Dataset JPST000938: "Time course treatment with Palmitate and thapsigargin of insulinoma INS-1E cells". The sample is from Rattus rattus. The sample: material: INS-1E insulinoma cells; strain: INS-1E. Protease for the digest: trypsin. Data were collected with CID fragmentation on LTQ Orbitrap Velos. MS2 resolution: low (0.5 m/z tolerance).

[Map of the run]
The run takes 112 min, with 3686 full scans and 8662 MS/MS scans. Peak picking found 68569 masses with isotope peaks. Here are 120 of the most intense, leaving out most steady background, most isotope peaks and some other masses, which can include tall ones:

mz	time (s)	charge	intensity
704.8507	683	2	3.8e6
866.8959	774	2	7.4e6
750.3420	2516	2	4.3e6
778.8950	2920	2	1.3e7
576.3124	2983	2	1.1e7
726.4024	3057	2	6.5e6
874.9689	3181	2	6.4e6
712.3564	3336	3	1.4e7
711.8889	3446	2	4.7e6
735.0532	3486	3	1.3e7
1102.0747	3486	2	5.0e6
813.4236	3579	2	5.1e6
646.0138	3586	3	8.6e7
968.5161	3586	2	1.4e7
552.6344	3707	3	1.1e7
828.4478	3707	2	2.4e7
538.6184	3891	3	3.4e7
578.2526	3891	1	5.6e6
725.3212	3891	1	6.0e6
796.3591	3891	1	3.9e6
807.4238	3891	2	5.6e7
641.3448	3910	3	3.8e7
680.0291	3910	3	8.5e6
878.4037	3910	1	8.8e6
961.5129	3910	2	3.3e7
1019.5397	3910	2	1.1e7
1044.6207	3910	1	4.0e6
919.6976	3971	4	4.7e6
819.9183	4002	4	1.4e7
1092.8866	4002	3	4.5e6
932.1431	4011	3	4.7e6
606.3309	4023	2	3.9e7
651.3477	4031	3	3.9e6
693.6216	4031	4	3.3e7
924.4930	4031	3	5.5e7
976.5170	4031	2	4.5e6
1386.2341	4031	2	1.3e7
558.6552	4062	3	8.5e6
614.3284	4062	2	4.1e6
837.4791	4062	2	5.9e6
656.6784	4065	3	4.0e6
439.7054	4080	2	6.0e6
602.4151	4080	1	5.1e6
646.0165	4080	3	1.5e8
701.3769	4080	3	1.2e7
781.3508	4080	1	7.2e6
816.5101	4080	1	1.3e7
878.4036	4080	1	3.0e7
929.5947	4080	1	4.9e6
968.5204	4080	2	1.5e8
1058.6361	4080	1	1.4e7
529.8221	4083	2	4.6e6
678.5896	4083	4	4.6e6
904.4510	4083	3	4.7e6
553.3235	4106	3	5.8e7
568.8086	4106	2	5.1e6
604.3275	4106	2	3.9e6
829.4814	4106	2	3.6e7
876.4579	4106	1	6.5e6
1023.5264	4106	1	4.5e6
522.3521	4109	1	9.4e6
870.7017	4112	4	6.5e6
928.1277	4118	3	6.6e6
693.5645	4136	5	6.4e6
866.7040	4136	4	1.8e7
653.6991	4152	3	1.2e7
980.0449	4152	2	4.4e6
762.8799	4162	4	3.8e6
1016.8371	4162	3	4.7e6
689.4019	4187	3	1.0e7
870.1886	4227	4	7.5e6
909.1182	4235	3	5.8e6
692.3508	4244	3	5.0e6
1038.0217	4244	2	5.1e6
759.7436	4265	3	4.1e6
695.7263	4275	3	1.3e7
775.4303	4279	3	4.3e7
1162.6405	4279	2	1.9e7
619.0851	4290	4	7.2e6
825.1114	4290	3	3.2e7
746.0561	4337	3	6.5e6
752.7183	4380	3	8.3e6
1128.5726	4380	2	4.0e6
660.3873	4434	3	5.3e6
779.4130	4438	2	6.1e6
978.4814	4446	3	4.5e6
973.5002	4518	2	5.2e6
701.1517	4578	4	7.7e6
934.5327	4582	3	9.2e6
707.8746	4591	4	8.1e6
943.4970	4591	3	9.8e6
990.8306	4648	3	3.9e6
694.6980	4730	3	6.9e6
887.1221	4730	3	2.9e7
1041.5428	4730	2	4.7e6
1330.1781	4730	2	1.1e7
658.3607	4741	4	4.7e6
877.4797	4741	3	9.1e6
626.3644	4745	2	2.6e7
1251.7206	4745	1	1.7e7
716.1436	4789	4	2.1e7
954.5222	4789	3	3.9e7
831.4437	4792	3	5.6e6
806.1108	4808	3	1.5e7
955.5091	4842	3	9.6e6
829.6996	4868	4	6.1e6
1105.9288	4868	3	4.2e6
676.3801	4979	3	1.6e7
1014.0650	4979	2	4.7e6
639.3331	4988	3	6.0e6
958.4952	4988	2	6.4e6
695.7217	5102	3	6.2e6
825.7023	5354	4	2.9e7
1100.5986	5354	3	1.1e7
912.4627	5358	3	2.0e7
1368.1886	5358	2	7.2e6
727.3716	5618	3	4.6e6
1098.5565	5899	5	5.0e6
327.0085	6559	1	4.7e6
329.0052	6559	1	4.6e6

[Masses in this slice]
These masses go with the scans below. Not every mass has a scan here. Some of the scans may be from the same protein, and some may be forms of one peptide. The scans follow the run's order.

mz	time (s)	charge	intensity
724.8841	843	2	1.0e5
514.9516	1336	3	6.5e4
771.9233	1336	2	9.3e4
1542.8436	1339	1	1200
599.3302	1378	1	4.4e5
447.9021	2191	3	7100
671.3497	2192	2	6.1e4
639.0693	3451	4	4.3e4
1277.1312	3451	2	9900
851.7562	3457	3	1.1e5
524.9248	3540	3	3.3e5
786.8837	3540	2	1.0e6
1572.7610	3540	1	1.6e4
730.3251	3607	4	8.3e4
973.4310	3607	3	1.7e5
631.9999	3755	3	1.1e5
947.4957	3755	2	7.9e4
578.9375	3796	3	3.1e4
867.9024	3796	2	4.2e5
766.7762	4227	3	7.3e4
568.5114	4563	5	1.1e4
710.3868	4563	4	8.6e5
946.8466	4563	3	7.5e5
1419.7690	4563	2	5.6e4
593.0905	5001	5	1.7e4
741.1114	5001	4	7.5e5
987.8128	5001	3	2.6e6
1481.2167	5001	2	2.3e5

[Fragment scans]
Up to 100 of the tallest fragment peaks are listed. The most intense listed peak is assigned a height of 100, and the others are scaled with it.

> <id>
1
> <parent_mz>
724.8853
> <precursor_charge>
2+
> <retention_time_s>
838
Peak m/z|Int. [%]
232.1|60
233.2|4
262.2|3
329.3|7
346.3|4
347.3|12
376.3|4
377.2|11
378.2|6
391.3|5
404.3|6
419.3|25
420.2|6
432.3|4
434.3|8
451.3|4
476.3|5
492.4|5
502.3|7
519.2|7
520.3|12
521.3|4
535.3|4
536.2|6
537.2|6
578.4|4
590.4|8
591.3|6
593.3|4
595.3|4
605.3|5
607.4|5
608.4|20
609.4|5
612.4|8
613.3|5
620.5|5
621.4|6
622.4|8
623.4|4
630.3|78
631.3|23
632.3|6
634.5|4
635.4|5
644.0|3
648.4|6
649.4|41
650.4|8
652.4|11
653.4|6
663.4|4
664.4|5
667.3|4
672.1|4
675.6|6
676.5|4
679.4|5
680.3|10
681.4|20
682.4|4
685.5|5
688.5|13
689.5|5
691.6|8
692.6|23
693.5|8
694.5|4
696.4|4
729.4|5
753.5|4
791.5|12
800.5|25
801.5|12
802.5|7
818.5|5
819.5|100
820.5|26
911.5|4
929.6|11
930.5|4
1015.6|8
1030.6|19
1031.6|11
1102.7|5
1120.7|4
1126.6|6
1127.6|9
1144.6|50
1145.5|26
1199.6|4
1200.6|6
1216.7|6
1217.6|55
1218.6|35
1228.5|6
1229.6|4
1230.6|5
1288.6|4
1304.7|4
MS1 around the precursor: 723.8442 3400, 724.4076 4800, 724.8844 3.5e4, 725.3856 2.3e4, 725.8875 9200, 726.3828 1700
Assignment: [+304.2054]-NTEAVPVSN[+0.9840]GR
Assignment confidence: 99%
Protein: Peroxisomal ATPase PEX1 (Pex1, D3ZZB2, Rattus norvegicus)
Annotation: y2 = 232.1; y3 = 347.3; a1 = 391.3; b1 = 419.3; b1 M+1 = 420.2; y4 = 434.3; a2 = 492.4; b2-H2O = 502.3; b2 = 520.3; b2 M+1 = 521.3; y6-H2O = 612.4; a3 = 621.4; y6 = 630.3; b3 = 649.4; b3 M+1 = 650.4; y7 = 729.4; a5 = 791.5; y8 = 800.5; b5 = 819.5; b5 M+1 = 820.5; y9-H2O = 911.5; y9 = 929.6; y9 M+1 = 930.5; b7 = 1015.6; y10 = 1030.6; y10 M+1 = 1031.6; b8 = 1102.7; b9-H2O = 1199.6; b9-NH3 = 1200.6; b9 = 1217.6; b9 M+1 = 1218.6

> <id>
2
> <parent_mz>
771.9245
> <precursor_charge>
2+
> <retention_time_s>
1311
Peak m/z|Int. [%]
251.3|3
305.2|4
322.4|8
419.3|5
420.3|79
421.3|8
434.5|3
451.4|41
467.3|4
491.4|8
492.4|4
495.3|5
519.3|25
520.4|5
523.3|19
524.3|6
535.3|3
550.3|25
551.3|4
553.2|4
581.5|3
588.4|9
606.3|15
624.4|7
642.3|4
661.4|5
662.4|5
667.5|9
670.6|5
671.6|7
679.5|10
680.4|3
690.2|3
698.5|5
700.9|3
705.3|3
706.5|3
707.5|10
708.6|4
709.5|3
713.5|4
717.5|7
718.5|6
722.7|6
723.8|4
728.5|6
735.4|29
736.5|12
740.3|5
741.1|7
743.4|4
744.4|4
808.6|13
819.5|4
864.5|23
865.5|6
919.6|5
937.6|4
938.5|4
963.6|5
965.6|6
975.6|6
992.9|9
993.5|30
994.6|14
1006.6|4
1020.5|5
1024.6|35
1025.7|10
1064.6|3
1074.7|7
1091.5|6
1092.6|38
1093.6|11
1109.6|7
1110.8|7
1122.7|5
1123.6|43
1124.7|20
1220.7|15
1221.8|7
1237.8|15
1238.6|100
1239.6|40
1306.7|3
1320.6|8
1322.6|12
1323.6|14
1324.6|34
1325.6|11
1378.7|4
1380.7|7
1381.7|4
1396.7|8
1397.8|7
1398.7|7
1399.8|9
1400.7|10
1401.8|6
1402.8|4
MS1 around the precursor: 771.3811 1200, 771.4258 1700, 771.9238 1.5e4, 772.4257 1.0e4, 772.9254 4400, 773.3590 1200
Assignment: [+304.2054]-DVSEEEVK[+304.2054]
Assignment confidence: 99%
Protein: Peroxisomal ATPase PEX1 (Pex1, D3ZZB2, Rattus norvegicus)
Annotation: b1 = 420.3; b1 M+1 = 421.3; y1 = 451.4; a2 = 491.4; b2 = 519.3; b2 M+1 = 520.4; y2 = 550.3; y2 M+1 = 551.3; b3-H2O = 588.4; b3 = 606.3; y3 = 679.5; y3 M+1 = 680.4; a4 = 707.5; b4-H2O = 717.5; b4 = 735.4; b4 M+1 = 736.5; y4 = 808.6; b5 = 864.5; b5 M+1 = 865.5; y5-H2O = 919.6; y5 = 937.6; b6 = 993.5; b6 M+1 = 994.6; y6-H2O = 1006.6; y6 = 1024.6; y6 M+1 = 1025.7; a7 = 1064.6; b7 = 1092.6; b7 M+1 = 1093.6; y7 = 1123.6; y7 M+1 = 1124.7

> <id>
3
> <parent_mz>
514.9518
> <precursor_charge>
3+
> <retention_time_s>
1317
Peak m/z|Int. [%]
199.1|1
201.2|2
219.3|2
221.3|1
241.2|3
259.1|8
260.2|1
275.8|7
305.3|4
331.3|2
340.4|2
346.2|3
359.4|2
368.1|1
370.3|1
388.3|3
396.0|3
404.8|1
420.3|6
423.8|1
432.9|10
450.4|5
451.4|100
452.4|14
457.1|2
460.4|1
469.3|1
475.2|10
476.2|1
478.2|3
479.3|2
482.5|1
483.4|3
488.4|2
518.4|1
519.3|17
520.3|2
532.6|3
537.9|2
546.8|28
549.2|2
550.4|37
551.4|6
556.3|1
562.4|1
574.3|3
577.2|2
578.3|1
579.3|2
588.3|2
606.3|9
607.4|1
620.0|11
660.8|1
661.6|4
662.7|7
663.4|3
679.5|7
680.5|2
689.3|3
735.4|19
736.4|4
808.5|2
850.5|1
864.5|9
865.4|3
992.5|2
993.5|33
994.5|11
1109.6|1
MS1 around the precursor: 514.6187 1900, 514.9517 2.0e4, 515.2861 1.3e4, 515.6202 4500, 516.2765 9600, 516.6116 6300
Same neutral mass as scan 2, in a different charge state and at about the same time. The peaks in common include scan 2's b3, b4, b5, b6, y1, y2, y3 and y4.
Assignment: [+304.2054]-DVSEEEVK[+304.2054]
Assignment confidence: 99%
Protein: Peroxisomal ATPase PEX1 (Pex1, D3ZZB2, Rattus norvegicus)
Annotation: y2++ = 275.8; y3++ = 340.4; b4-H2O++ = 359.4; b1 = 420.3; b5++ = 432.9; y1 = 451.4; y1 M+1 = 452.4; b2 = 519.3; b2 M+1 = 520.3; b7++ = 546.8; y2 = 550.4; y2 M+1 = 551.4; b3 = 606.3; b3 M+1 = 607.4; y3 = 679.5; y3 M+1 = 680.5; b4 = 735.4; b4 M+1 = 736.4; y4 = 808.5; b5 = 864.5; b5 M+1 = 865.4; b6 = 993.5; b6 M+1 = 994.5

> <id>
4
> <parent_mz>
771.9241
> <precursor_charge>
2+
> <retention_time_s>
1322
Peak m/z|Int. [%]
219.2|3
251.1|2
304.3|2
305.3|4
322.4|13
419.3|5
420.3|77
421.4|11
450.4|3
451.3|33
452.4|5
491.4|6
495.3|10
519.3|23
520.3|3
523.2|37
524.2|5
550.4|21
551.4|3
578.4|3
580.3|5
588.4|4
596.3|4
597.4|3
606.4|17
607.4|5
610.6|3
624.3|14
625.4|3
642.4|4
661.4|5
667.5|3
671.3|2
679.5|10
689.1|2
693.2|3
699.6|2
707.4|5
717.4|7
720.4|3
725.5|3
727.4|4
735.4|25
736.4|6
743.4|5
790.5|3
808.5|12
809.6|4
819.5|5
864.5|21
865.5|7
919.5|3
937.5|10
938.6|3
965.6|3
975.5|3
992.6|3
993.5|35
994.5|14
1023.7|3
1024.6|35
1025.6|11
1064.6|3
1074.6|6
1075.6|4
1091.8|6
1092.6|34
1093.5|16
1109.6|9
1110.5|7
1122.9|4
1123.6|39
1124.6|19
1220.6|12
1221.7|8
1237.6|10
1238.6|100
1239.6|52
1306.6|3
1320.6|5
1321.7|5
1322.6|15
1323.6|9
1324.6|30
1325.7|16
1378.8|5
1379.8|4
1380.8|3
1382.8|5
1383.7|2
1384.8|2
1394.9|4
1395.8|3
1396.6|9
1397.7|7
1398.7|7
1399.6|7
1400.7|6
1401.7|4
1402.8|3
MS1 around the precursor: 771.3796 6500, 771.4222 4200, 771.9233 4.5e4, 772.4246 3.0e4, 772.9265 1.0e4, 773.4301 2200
The same neutral mass as scan 3, at another charge and at about the same time. Shared peaks include scan 3's b3, b4, b5, b6, y1, y2, y3 and y4.
Assignment: [+304.2054]-DVSEEEVK[+304.2054]
Assignment confidence: 99%
Protein: Peroxisomal ATPase PEX1 (Pex1, D3ZZB2, Rattus norvegicus)
Annotation: b1 = 420.3; b1 M+1 = 421.4; y1 = 451.3; y1 M+1 = 452.4; a2 = 491.4; b2 = 519.3; b2 M+1 = 520.3; y2 = 550.4; y2 M+1 = 551.4; a3 = 578.4; b3-H2O = 588.4; b3 = 606.4; b3 M+1 = 607.4; y3 = 679.5; a4 = 707.4; b4-H2O = 717.4; b4 = 735.4; b4 M+1 = 736.4; y4-H2O = 790.5; y4 = 808.5; y4 M+1 = 809.6; b5 = 864.5; b5 M+1 = 865.5; y5-H2O = 919.5; y5 = 937.5; y5 M+1 = 938.6; b6-H2O = 975.5; b6 = 993.5; b6 M+1 = 994.5; y6 = 1024.6; y6 M+1 = 1025.6; a7 = 1064.6; b7-H2O = 1074.6; b7-H2O M+1 = 1075.6; b7 = 1092.6; b7 M+1 = 1093.5; y7 = 1123.6; y7 M+1 = 1124.6

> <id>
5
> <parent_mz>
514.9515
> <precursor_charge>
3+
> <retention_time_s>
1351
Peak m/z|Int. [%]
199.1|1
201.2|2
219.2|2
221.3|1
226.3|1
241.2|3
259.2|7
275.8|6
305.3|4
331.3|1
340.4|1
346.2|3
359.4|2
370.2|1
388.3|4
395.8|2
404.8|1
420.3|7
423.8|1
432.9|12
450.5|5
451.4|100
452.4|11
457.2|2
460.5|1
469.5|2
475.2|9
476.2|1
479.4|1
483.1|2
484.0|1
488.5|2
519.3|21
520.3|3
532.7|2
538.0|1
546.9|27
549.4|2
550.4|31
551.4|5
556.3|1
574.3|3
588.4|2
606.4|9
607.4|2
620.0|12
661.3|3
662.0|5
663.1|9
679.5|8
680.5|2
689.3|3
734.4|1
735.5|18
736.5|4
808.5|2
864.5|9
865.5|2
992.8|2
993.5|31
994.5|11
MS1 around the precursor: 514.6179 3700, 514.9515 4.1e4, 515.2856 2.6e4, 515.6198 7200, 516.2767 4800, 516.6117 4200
Same precursor as scan 3. Shared peaks include that scan's b5++, b6, b7++, y1, y2, y2++, y3 and y4.
Assignment: [+304.2054]-DVSEEEVK[+304.2054]
Assignment confidence: 99%
Protein: Peroxisomal ATPase PEX1 (Pex1, D3ZZB2, Rattus norvegicus)
Annotation: y2++ = 275.8; b4-H2O++ = 359.4; y4-H2O++ = 395.8; b1 = 420.3; b5++ = 432.9; y1 = 451.4; y1 M+1 = 452.4; b6-H2O++ = 488.5; b2 = 519.3; b2 M+1 = 520.3; b7++ = 546.9; y2 = 550.4; y2 M+1 = 551.4; b3 = 606.4; b3 M+1 = 607.4; y3 = 679.5; y3 M+1 = 680.5; b4 = 735.5; b4 M+1 = 736.5; y4 = 808.5; b5 = 864.5; b5 M+1 = 865.5; b6 = 993.5; b6 M+1 = 994.5

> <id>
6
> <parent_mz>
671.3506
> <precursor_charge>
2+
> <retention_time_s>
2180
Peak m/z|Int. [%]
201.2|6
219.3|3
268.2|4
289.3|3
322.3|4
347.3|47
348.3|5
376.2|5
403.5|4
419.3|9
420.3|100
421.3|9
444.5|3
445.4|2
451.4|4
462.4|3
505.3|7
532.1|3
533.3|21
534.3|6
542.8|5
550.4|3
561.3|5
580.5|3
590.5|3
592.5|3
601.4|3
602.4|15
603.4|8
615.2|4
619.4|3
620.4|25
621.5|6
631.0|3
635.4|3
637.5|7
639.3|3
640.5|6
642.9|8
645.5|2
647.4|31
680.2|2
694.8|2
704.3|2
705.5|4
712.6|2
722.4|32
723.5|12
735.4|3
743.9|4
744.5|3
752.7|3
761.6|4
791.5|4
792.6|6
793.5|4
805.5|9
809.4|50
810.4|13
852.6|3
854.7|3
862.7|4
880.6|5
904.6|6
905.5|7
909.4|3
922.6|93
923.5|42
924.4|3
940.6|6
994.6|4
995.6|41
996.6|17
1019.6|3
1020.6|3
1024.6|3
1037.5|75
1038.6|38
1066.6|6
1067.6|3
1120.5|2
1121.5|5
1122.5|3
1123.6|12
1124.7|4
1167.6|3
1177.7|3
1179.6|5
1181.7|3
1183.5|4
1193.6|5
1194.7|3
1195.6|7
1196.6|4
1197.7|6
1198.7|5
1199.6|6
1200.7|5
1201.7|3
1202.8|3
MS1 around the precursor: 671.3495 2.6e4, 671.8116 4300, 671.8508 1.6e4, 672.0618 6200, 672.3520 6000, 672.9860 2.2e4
Assignment: [+304.2054]-DISPYDATR
Assignment confidence: 99%
Protein: Tyrosine-protein phosphatase non-receptor type (Ptpn4, G3V6B9, Rattus norvegicus)
Annotation: y3 = 347.3; b1 = 420.3; b1 M+1 = 421.3; a2 = 505.3; b2 = 533.3; b2 M+1 = 534.3; a3 = 592.5; b3-H2O = 602.4; b3 = 620.4; b3 M+1 = 621.5; y6 = 722.4; y6 M+1 = 723.5; y7-H2O = 791.5; y7 = 809.4; y7 M+1 = 810.4; a5 = 852.6; b5 = 880.6; y8-H2O = 904.6; y8-NH3 = 905.5; y8 = 922.6; y8 M+1 = 923.5; b6 = 995.6; b6 M+1 = 996.6; b7 = 1066.6; b7 M+1 = 1067.6; b8 = 1167.6

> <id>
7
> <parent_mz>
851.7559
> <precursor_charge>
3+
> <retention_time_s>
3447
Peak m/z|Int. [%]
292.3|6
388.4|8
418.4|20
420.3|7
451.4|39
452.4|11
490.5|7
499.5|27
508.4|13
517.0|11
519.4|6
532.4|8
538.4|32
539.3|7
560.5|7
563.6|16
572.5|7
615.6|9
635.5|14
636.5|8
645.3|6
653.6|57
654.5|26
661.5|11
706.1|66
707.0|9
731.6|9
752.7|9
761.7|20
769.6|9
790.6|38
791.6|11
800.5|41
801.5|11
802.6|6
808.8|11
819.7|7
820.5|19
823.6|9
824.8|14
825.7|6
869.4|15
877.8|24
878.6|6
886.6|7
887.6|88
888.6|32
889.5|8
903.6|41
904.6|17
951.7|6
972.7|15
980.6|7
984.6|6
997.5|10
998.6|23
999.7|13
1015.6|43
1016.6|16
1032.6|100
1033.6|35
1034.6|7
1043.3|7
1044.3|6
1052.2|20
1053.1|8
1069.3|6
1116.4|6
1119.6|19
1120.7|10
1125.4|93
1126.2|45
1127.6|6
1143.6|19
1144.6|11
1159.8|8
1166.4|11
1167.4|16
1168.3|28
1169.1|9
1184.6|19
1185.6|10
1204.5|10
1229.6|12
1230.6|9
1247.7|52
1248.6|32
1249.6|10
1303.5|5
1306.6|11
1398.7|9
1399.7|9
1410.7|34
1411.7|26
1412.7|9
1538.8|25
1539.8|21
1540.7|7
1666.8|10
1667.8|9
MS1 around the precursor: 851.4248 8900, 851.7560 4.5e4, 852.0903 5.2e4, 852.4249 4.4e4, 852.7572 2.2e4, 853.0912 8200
Assignment: [+304.2054]-INEELESQYQQSM[+15.9949]DSK[+304.2054]
Assignment confidence: 99%
Protein: Small acidic protein (C1h11orf58, A6I8D2, Rattus norvegicus)
Annotation: b1 = 418.4; y1 = 451.4; y1 M+1 = 452.4; y6++ = 508.4; b2 = 532.4; y2 = 538.4; y2 M+1 = 539.3; b7++ = 560.5; y7++ = 572.5; b8-H2O++ = 615.6; y3-H2O = 635.5; y3 = 653.6; y3 M+1 = 654.5; b3 = 661.5; b9++ = 706.1; y10++ = 761.7; b4 = 790.6; b4 M+1 = 791.6; y4 = 800.5; y4 M+1 = 801.5; b12++ = 877.8; b5-NH3 = 886.6; y5 = 887.6; y5 M+1 = 888.6; b5 = 903.6; b5 M+1 = 904.6; y6-NH3 = 998.6; y6-NH3 M+1 = 999.7; y6 = 1015.6; y6 M+1 = 1016.6; b6 = 1032.6; b6 M+1 = 1033.6; b15-H2O++ = 1043.3; b15++ = 1052.2; b7 = 1119.6; b7 M+1 = 1120.7; y7 = 1143.6; y7 M+1 = 1144.6; b8 = 1247.7; b8 M+1 = 1248.6; y8 = 1306.6; b9 = 1410.7; b9 M+1 = 1411.7; b10 = 1538.8; b10 M+1 = 1539.8

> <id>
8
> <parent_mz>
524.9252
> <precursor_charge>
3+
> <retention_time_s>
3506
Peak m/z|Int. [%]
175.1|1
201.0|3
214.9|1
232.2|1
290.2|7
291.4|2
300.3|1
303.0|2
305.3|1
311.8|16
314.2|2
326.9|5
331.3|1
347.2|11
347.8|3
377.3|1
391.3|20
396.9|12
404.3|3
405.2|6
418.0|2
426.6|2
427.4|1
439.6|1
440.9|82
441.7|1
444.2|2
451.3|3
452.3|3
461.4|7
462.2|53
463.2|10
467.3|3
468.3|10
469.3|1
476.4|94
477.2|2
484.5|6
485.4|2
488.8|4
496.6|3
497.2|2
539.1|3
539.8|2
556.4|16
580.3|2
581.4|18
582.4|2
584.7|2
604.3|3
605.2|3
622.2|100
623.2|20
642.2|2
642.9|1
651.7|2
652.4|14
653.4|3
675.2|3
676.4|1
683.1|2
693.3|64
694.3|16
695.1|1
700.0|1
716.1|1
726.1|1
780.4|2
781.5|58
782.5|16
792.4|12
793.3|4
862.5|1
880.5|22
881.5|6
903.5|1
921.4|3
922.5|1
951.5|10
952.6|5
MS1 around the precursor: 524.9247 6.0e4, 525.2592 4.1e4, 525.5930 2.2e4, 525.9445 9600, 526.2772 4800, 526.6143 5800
Assignment: [+304.2054]-YLAEVAC[+57.0215]GDDR
Assignment confidence: 99%
Protein: 14-3-3 protein theta (Ywhaq, P68255, Rattus norvegicus)
Annotation: y2 = 290.2; y5++ = 311.8; y6++ = 347.2; b4++ = 391.3; y7++ = 396.9; y3 = 405.2; b5++ = 440.9; y8-H2O++ = 452.3; y8++ = 461.4; y4 = 462.2; y4 M+1 = 463.2; b6-H2O++ = 467.3; b1 = 468.3; b1 M+1 = 469.3; b6++ = 476.4; b7++ = 556.4; b2 = 581.4; b2 M+1 = 582.4; y5-H2O = 604.3; y5-NH3 = 605.2; y5 = 622.2; y5 M+1 = 623.2; b3 = 652.4; b3 M+1 = 653.4; y6 = 693.3; y6 M+1 = 694.3; b4 = 781.5; b4 M+1 = 782.5; y7 = 792.4; y7 M+1 = 793.3; b5 = 880.5; b5 M+1 = 881.5; y8 = 921.4; y8 M+1 = 922.5; b6 = 951.5; b6 M+1 = 952.6

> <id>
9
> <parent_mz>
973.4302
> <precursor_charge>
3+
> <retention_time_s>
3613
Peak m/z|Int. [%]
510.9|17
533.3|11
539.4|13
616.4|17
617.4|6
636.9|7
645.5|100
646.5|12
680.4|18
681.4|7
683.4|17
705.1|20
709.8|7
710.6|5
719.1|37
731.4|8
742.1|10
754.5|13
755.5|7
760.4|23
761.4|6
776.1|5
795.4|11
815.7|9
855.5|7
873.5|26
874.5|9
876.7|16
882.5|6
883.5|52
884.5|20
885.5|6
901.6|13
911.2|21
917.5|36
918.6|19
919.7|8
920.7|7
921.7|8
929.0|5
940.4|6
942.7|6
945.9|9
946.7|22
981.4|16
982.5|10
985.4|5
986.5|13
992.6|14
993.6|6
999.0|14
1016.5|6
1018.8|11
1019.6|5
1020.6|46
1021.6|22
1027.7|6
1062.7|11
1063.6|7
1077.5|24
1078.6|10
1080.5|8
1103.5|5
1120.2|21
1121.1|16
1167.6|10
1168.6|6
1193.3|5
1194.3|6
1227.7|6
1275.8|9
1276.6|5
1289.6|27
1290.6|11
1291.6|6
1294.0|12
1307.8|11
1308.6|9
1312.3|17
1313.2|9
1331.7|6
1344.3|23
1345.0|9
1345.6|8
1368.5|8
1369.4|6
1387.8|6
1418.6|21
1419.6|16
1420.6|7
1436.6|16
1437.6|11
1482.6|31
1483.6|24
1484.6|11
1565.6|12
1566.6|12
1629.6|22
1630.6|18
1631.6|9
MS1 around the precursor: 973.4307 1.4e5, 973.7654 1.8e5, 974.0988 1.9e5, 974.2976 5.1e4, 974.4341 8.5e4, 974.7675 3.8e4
Assignment: [+304.2054]-SYQAEHGPDFPW[+31.9898]SVGEDM[+15.9949]SVDGR
Assignment confidence: 90%
Protein: Phosphatidylserine lipase ABHD16A (Abhd16a, Q6MG55, Rattus norvegicus)
Annotation: b6++ = 510.9; y5 = 533.3; b7++ = 539.4; b9++ = 645.5; y6 = 680.4; y6 M+1 = 681.4; b3 = 683.4; b10++ = 719.1; y13++ = 742.1; b4 = 754.5; b4 M+1 = 755.5; y7 = 795.4; y14++ = 815.7; b12++ = 876.7; b5 = 883.5; b5 M+1 = 884.5; y16++ = 921.7; y9 = 981.4; y9 M+1 = 982.5; y18++ = 1018.8; b6 = 1020.6; b6 M+1 = 1021.6; b16++ = 1062.7; b7 = 1077.5; b7 M+1 = 1078.6; y10 = 1080.5; b17++ = 1120.2; y11 = 1167.6; y11 M+1 = 1168.6; b9 = 1289.6; b9 M+1 = 1290.6; b21++ = 1344.3; b10-H2O = 1418.6; b10-H2O M+1 = 1419.6; b10 = 1436.6; b10 M+1 = 1437.6; y13 = 1482.6; y13 M+1 = 1483.6; y14 = 1629.6; y14 M+1 = 1630.6

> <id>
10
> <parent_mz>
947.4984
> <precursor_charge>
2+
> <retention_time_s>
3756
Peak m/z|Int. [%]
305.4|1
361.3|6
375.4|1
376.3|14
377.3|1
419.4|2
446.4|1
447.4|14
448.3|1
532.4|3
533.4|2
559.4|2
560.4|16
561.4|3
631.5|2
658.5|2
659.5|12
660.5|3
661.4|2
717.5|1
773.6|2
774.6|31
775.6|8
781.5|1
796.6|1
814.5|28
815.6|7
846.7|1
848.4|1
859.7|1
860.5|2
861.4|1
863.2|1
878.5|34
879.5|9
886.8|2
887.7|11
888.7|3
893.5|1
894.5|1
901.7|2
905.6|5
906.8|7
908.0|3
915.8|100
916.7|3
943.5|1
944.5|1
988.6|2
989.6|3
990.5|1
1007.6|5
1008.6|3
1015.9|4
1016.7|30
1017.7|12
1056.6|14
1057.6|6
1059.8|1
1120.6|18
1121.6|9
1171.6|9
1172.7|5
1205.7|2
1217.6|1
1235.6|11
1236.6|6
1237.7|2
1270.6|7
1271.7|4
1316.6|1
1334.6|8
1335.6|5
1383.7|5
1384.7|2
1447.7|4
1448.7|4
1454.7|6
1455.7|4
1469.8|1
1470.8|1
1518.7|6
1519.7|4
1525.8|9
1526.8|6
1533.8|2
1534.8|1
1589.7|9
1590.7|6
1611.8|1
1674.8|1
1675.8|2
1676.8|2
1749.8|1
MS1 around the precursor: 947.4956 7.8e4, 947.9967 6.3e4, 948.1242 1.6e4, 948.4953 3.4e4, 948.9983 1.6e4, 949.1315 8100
Assignment: [+304.2054]-AALVDLEPGTM[+15.9949]DSVR
Assignment confidence: 99%
Protein: Tubulin beta chain (Tubb6, A6IXU7, Rattus norvegicus)
Annotation: y3 = 361.3; b1 = 376.3; b1 M+1 = 377.3; b2 = 447.4; b2 M+1 = 448.3; a3 = 532.4; b3 = 560.4; b3 M+1 = 561.4; b4 = 659.5; b4 M+1 = 660.5; b5 = 774.6; b5 M+1 = 775.6; y8 = 878.5; y8 M+1 = 879.5; b6 = 887.7; b6 M+1 = 888.7; y9-H2O = 989.6; y9 = 1007.6; y9 M+1 = 1008.6; b7 = 1016.7; b7 M+1 = 1017.7; y10 = 1120.6; y10 M+1 = 1121.6; y11 = 1235.6; y11 M+1 = 1236.6; y12 = 1334.6; y12 M+1 = 1335.6; y13 = 1447.7; y13 M+1 = 1448.7; y14 = 1518.7; y14 M+1 = 1519.7; b12 = 1533.8; b12 M+1 = 1534.8

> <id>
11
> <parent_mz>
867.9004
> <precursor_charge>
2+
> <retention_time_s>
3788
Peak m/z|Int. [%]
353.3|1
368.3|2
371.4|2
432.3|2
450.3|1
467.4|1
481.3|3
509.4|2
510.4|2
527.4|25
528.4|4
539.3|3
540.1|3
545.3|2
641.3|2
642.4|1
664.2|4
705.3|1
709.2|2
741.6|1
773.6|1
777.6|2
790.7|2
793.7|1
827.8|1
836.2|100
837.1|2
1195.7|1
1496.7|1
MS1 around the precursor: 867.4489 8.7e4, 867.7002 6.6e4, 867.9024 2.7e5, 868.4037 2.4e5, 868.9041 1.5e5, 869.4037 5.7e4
Assignment: [+42.0106]-M[+15.9949]ELLC[+57.0215]C[+57.0215]EVDPVRR
Assignment confidence: 99%
Protein: G1/S-specific cyclin-D2 (Ccnd2, Q04827, Rattus norvegicus)
Annotation: y6++ = 371.4; b3 = 432.3; y4-NH3 = 510.4; y4 or b4-H2O = 527.4; b4 = 545.3; y11++ = 709.2

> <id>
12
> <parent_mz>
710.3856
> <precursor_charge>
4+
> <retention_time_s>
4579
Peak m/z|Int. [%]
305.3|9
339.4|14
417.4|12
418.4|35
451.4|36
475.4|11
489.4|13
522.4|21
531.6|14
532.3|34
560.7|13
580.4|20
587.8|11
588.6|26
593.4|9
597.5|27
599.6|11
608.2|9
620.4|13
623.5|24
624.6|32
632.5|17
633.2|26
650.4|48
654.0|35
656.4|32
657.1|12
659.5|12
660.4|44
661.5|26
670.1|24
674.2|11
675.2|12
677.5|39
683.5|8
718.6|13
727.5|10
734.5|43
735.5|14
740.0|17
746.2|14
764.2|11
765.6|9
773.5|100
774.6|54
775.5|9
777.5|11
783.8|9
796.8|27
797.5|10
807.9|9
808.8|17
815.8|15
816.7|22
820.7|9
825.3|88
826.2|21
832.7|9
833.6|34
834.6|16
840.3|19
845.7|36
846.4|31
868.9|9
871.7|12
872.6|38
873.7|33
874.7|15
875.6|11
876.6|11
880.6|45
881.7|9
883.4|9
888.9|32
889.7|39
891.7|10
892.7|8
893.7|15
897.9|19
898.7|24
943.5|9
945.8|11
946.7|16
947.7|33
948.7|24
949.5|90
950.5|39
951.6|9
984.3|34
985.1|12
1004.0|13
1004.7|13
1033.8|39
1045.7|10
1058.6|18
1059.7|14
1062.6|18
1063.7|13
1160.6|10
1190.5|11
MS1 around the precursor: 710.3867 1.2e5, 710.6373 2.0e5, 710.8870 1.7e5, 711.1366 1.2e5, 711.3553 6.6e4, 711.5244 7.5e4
Assignment: [+304.2054]-IASDEEIQGTK[+304.2054]DAVIQDLER
Assignment confidence: 99%
Protein: Palladin, cytoskeletal associated protein (Palld, A0A8I6ADX4, Rattus norvegicus)
Annotation: y3 = 417.4; b1 = 418.4; b2 = 489.4; y4 = 532.3; y5 = 660.4; b10++ = 675.2; y10++ = 746.2; y6 = 773.5; y6 M+1 = 774.6; y11++ = 796.8; y12++ = 825.3; y7 = 872.6; y13++ = 888.9; y8 = 943.5; y14++ = 945.8; b6 = 949.5; b6 M+1 = 950.5; b13++ = 984.3; b14++ = 1033.8; y9 = 1058.6; y9 M+1 = 1059.7; b7 = 1062.6; b7 M+1 = 1063.7

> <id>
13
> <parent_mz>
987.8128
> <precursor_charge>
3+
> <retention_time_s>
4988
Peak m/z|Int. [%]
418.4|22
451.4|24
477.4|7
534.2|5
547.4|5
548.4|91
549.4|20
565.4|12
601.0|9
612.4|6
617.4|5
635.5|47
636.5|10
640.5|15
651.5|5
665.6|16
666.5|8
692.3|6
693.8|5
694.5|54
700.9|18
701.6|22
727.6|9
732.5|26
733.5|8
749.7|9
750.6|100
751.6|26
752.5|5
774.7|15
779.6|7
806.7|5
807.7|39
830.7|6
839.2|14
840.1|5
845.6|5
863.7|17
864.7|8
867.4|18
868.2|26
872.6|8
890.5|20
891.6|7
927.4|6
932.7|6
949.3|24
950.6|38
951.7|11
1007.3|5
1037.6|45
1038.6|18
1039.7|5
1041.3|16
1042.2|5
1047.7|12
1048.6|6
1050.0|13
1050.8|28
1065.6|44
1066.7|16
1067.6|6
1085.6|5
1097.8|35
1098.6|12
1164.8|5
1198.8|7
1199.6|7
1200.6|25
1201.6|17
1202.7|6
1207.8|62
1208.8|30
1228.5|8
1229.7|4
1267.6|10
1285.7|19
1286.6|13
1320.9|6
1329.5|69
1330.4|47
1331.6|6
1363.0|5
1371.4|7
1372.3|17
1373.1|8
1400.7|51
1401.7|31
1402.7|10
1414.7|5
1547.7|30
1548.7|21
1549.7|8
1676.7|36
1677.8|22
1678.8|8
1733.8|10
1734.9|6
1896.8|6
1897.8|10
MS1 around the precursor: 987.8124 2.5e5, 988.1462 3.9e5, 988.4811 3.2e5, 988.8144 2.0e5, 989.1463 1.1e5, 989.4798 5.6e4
Assignment: [+304.2054]-TAYSYFYEAFEGYDSIDSPK[+304.2054]
Assignment confidence: 99%
Protein: 26S proteasome non-ATPase regulatory subunit 11 (Psmd11, F1LMZ8, Rattus norvegicus)
Annotation: y1 = 451.4; b2 = 477.4; y2 = 548.4; y2 M+1 = 549.4; b7++ = 601.0; a3 = 612.4; y3-H2O = 617.4; y3 = 635.5; y3 M+1 = 636.5; b3 = 640.5; b8++ = 665.6; b9++ = 700.9; b4 = 727.6; y4-H2O = 732.5; y4-H2O M+1 = 733.5; y4 = 750.6; y4 M+1 = 751.6; b10++ = 774.7; b11++ = 839.2; y5-H2O = 845.6; b12++ = 867.4; y13-H2O++ or b5-H2O = 872.6; b5 = 890.5; b5 M+1 = 891.6; b13++ = 949.3; y6 = 950.6; y6 M+1 = 951.7; b6 = 1037.6; b6 M+1 = 1038.6; b15-H2O++ = 1041.3; y7-H2O = 1047.7; b15++ = 1050.0; y7 = 1065.6; y7 M+1 = 1066.7; b16-H2O++ = 1097.8; b7 = 1200.6; b7 M+1 = 1201.6; b18++ = 1207.8; y9-H2O = 1267.6; y9 = 1285.7; y9 M+1 = 1286.6; b9 = 1400.7; b9 M+1 = 1401.7; y10 = 1414.7; b10 = 1547.7; b10 M+1 = 1548.7; b11 = 1676.7; b11 M+1 = 1677.8; b12 = 1733.8; b12 M+1 = 1734.9; b13 = 1896.8

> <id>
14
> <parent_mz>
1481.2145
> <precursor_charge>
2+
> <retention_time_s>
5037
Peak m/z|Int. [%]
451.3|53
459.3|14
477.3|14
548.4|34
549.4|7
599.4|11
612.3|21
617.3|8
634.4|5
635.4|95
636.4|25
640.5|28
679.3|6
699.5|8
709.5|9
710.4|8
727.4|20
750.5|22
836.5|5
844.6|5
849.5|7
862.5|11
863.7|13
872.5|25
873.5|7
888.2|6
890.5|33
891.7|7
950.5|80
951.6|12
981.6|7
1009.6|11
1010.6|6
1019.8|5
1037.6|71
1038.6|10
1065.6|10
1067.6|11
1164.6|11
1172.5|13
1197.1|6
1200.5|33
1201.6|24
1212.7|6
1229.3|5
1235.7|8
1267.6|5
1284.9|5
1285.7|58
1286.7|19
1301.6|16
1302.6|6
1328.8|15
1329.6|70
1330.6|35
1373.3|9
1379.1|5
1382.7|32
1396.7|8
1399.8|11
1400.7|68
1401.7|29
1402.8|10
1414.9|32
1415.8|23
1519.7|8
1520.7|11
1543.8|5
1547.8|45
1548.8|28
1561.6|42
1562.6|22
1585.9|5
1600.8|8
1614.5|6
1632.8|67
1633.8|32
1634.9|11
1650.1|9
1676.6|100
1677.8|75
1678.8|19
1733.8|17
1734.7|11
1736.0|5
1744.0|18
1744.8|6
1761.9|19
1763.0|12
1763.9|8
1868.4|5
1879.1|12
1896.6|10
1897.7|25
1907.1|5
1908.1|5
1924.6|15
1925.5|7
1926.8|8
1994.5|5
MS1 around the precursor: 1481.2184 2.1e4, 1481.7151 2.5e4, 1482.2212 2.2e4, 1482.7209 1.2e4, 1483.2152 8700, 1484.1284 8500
The same neutral mass as scan 13, at another charge. Recurring here: that scan's y1, y2, y3, y4, y6, y7, y9 and y10.
Assignment: [+304.2054]-TAYSYFYEAFEGYDSIDSPK[+304.2054]
Assignment confidence: 99%
Protein: 26S proteasome non-ATPase regulatory subunit 11 (Psmd11, F1LMZ8, Rattus norvegicus)
Annotation: y1 = 451.3; b2-H2O = 459.3; b2 = 477.3; y2 = 548.4; y2 M+1 = 549.4; a3 = 612.3; y3-H2O = 617.3; y3 = 635.4; y3 M+1 = 636.4; b3 = 640.5; a4 = 699.5; b4-H2O = 709.5; b4 = 727.4; y4 = 750.5; a5 = 862.5; y5 = 863.7; b5-H2O = 872.5; b5-H2O M+1 = 873.5; b5 = 890.5; b5 M+1 = 891.7; y6 = 950.5; y6 M+1 = 951.6; a6 = 1009.6; b6 = 1037.6; b6 M+1 = 1038.6; y7 = 1065.6; a7 = 1172.5; b7 = 1200.5; b7 M+1 = 1201.6; y9-H2O = 1267.6; y9 = 1285.7; y9 M+1 = 1286.7; a8 = 1301.6; b8 = 1329.6; b8 M+1 = 1330.6; b9-H2O = 1382.7; y10-H2O = 1396.7; b9 = 1400.7; b9 M+1 = 1401.7; y10 = 1414.9; y10 M+1 = 1415.8; a10 = 1519.7; y11-H2O = 1543.8; b10 = 1547.8; b10 M+1 = 1548.8; y11 = 1561.6; y11 M+1 = 1562.6; y12 = 1632.8; y12 M+1 = 1633.8; b11 = 1676.6; b11 M+1 = 1677.8; b12 = 1733.8; b12 M+1 = 1734.7; y13 = 1761.9; y13 M+1 = 1763.0; y14-H2O = 1907.1; y14-H2O M+1 = 1908.1

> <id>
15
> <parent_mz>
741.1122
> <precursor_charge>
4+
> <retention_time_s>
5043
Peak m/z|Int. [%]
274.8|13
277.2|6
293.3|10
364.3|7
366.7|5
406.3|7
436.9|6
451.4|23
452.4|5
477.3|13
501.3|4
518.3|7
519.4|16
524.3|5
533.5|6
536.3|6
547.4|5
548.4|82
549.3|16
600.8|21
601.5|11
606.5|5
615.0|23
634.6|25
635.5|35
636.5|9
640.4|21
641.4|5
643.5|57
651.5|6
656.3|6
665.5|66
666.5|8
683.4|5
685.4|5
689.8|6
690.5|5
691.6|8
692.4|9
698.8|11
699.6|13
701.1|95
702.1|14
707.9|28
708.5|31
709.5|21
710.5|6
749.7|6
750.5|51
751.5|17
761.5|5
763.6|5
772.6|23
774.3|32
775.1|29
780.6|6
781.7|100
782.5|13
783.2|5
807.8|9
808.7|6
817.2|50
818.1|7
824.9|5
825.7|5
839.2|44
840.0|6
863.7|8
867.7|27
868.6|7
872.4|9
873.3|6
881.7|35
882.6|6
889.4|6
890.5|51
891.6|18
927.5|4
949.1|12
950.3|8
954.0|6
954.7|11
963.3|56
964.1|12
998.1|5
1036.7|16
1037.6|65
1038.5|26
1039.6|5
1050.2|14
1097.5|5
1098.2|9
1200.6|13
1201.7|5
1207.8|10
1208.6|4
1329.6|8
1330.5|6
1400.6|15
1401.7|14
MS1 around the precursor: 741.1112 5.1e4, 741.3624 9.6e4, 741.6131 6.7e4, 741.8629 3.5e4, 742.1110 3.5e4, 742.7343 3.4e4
The same neutral mass as scan 13, at another charge. Recurring here: scan 13's b12++, b13++, b15++, b18++, y1, y2, y3 and y4.
Assignment: [+304.2054]-TAYSYFYEAFEGYDSIDSPK[+304.2054]
Assignment confidence: 99%
Protein: 26S proteasome non-ATPase regulatory subunit 11 (Psmd11, F1LMZ8, Rattus norvegicus)
Annotation: y2++ = 274.8; b1 = 406.3; y1 = 451.4; y1 M+1 = 452.4; b2 = 477.3; b6++ = 519.4; y7++ = 533.5; y2 = 548.4; y2 M+1 = 549.3; y8++ = 615.0; y3 = 635.5; y3 M+1 = 636.5; b3 = 640.4; b3 M+1 = 641.4; y9++ = 643.5; b8++ = 665.5; b9++ = 701.1; y10++ = 707.9; y4 = 750.5; y4 M+1 = 751.5; y11-H2O++ = 772.6; b10++ = 774.3; y11++ = 781.7; y12++ = 817.2; b11++ = 839.2; y5 = 863.7; b12++ = 867.7; b5-H2O or y13-H2O++ = 872.4; y13++ = 881.7; b5 = 890.5; b5 M+1 = 891.6; b13++ = 949.1; y14++ = 963.3; y15++ = 1036.7; b6 = 1037.6; b6 M+1 = 1038.5; b15++ = 1050.2; b7 = 1200.6; b7 M+1 = 1201.7; b18++ = 1207.8; b8 = 1329.6; b8 M+1 = 1330.5; b9 = 1400.6; b9 M+1 = 1401.7

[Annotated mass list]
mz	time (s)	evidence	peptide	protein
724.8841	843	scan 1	[+304.2054]-NTEAVPVSN[+0.9840]GR	Pex1
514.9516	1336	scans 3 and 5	[+304.2054]-DVSEEEVK[+304.2054]	Pex1
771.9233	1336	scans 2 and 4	[+304.2054]-DVSEEEVK[+304.2054]	Pex1
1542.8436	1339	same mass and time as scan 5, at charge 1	[+304.2054]-DVSEEEVK[+304.2054]	Pex1
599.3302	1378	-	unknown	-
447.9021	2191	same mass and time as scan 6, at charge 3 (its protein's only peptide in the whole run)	[+304.2054]-DISPYDATR	Ptpn4 (rests on one peptide)
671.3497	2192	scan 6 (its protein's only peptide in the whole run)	[+304.2054]-DISPYDATR	Ptpn4 (rests on one peptide)
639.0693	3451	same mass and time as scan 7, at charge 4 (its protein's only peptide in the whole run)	[+304.2054]-INEELESQYQQSM[+15.9949]DSK[+304.2054]	C1h11orf58 (rests on one peptide)
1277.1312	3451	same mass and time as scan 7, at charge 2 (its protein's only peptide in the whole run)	[+304.2054]-INEELESQYQQSM[+15.9949]DSK[+304.2054]	C1h11orf58 (rests on one peptide)
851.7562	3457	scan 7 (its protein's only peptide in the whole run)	[+304.2054]-INEELESQYQQSM[+15.9949]DSK[+304.2054]	C1h11orf58 (rests on one peptide)
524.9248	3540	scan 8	[+304.2054]-YLAEVAC[+57.0215]GDDR	Ywhaq
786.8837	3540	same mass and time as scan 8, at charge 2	[+304.2054]-YLAEVAC[+57.0215]GDDR	Ywhaq
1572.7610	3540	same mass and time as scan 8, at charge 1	[+304.2054]-YLAEVAC[+57.0215]GDDR	Ywhaq
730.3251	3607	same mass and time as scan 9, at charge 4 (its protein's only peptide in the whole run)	[+304.2054]-SYQAEHGPDFPW[+31.9898]SVGEDM[+15.9949]SVDGR	Abhd16a (rests on one peptide)
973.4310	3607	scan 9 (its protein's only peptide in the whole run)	[+304.2054]-SYQAEHGPDFPW[+31.9898]SVGEDM[+15.9949]SVDGR	Abhd16a (rests on one peptide)
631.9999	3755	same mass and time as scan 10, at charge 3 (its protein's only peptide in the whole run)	[+304.2054]-AALVDLEPGTM[+15.9949]DSVR	Tubb6 (rests on one peptide)
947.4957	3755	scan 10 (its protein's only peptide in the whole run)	[+304.2054]-AALVDLEPGTM[+15.9949]DSVR	Tubb6 (rests on one peptide)
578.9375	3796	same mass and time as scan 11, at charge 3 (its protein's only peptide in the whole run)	[+42.0106]-M[+15.9949]ELLC[+57.0215]C[+57.0215]EVDPVRR	Ccnd2 (rests on one peptide)
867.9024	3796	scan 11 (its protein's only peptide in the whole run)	[+42.0106]-M[+15.9949]ELLC[+57.0215]C[+57.0215]EVDPVRR	Ccnd2 (rests on one peptide)
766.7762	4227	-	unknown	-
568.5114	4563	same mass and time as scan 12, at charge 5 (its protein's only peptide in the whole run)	[+304.2054]-IASDEEIQGTK[+304.2054]DAVIQDLER	Palld (rests on one peptide)
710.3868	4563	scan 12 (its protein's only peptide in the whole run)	[+304.2054]-IASDEEIQGTK[+304.2054]DAVIQDLER	Palld (rests on one peptide)
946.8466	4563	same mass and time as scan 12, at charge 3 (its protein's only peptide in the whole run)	[+304.2054]-IASDEEIQGTK[+304.2054]DAVIQDLER	Palld (rests on one peptide)
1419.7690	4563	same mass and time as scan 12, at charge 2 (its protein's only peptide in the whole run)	[+304.2054]-IASDEEIQGTK[+304.2054]DAVIQDLER	Palld (rests on one peptide)
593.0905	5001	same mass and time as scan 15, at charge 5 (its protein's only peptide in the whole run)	[+304.2054]-TAYSYFYEAFEGYDSIDSPK[+304.2054]	Psmd11 (rests on one peptide)
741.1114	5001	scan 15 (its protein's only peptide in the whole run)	[+304.2054]-TAYSYFYEAFEGYDSIDSPK[+304.2054]	Psmd11 (rests on one peptide)
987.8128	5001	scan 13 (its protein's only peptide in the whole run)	[+304.2054]-TAYSYFYEAFEGYDSIDSPK[+304.2054]	Psmd11 (rests on one peptide)
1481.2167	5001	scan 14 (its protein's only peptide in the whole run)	[+304.2054]-TAYSYFYEAFEGYDSIDSPK[+304.2054]	Psmd11 (rests on one peptide)

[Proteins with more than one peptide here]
- Scans 1, 2, 3, 4 and 5: 2 peptides of Peroxisomal ATPase PEX1 (Pex1, D3ZZB2, Rattus norvegicus). These scans cover residues 221-231 and 455-462 of its 1292 residues.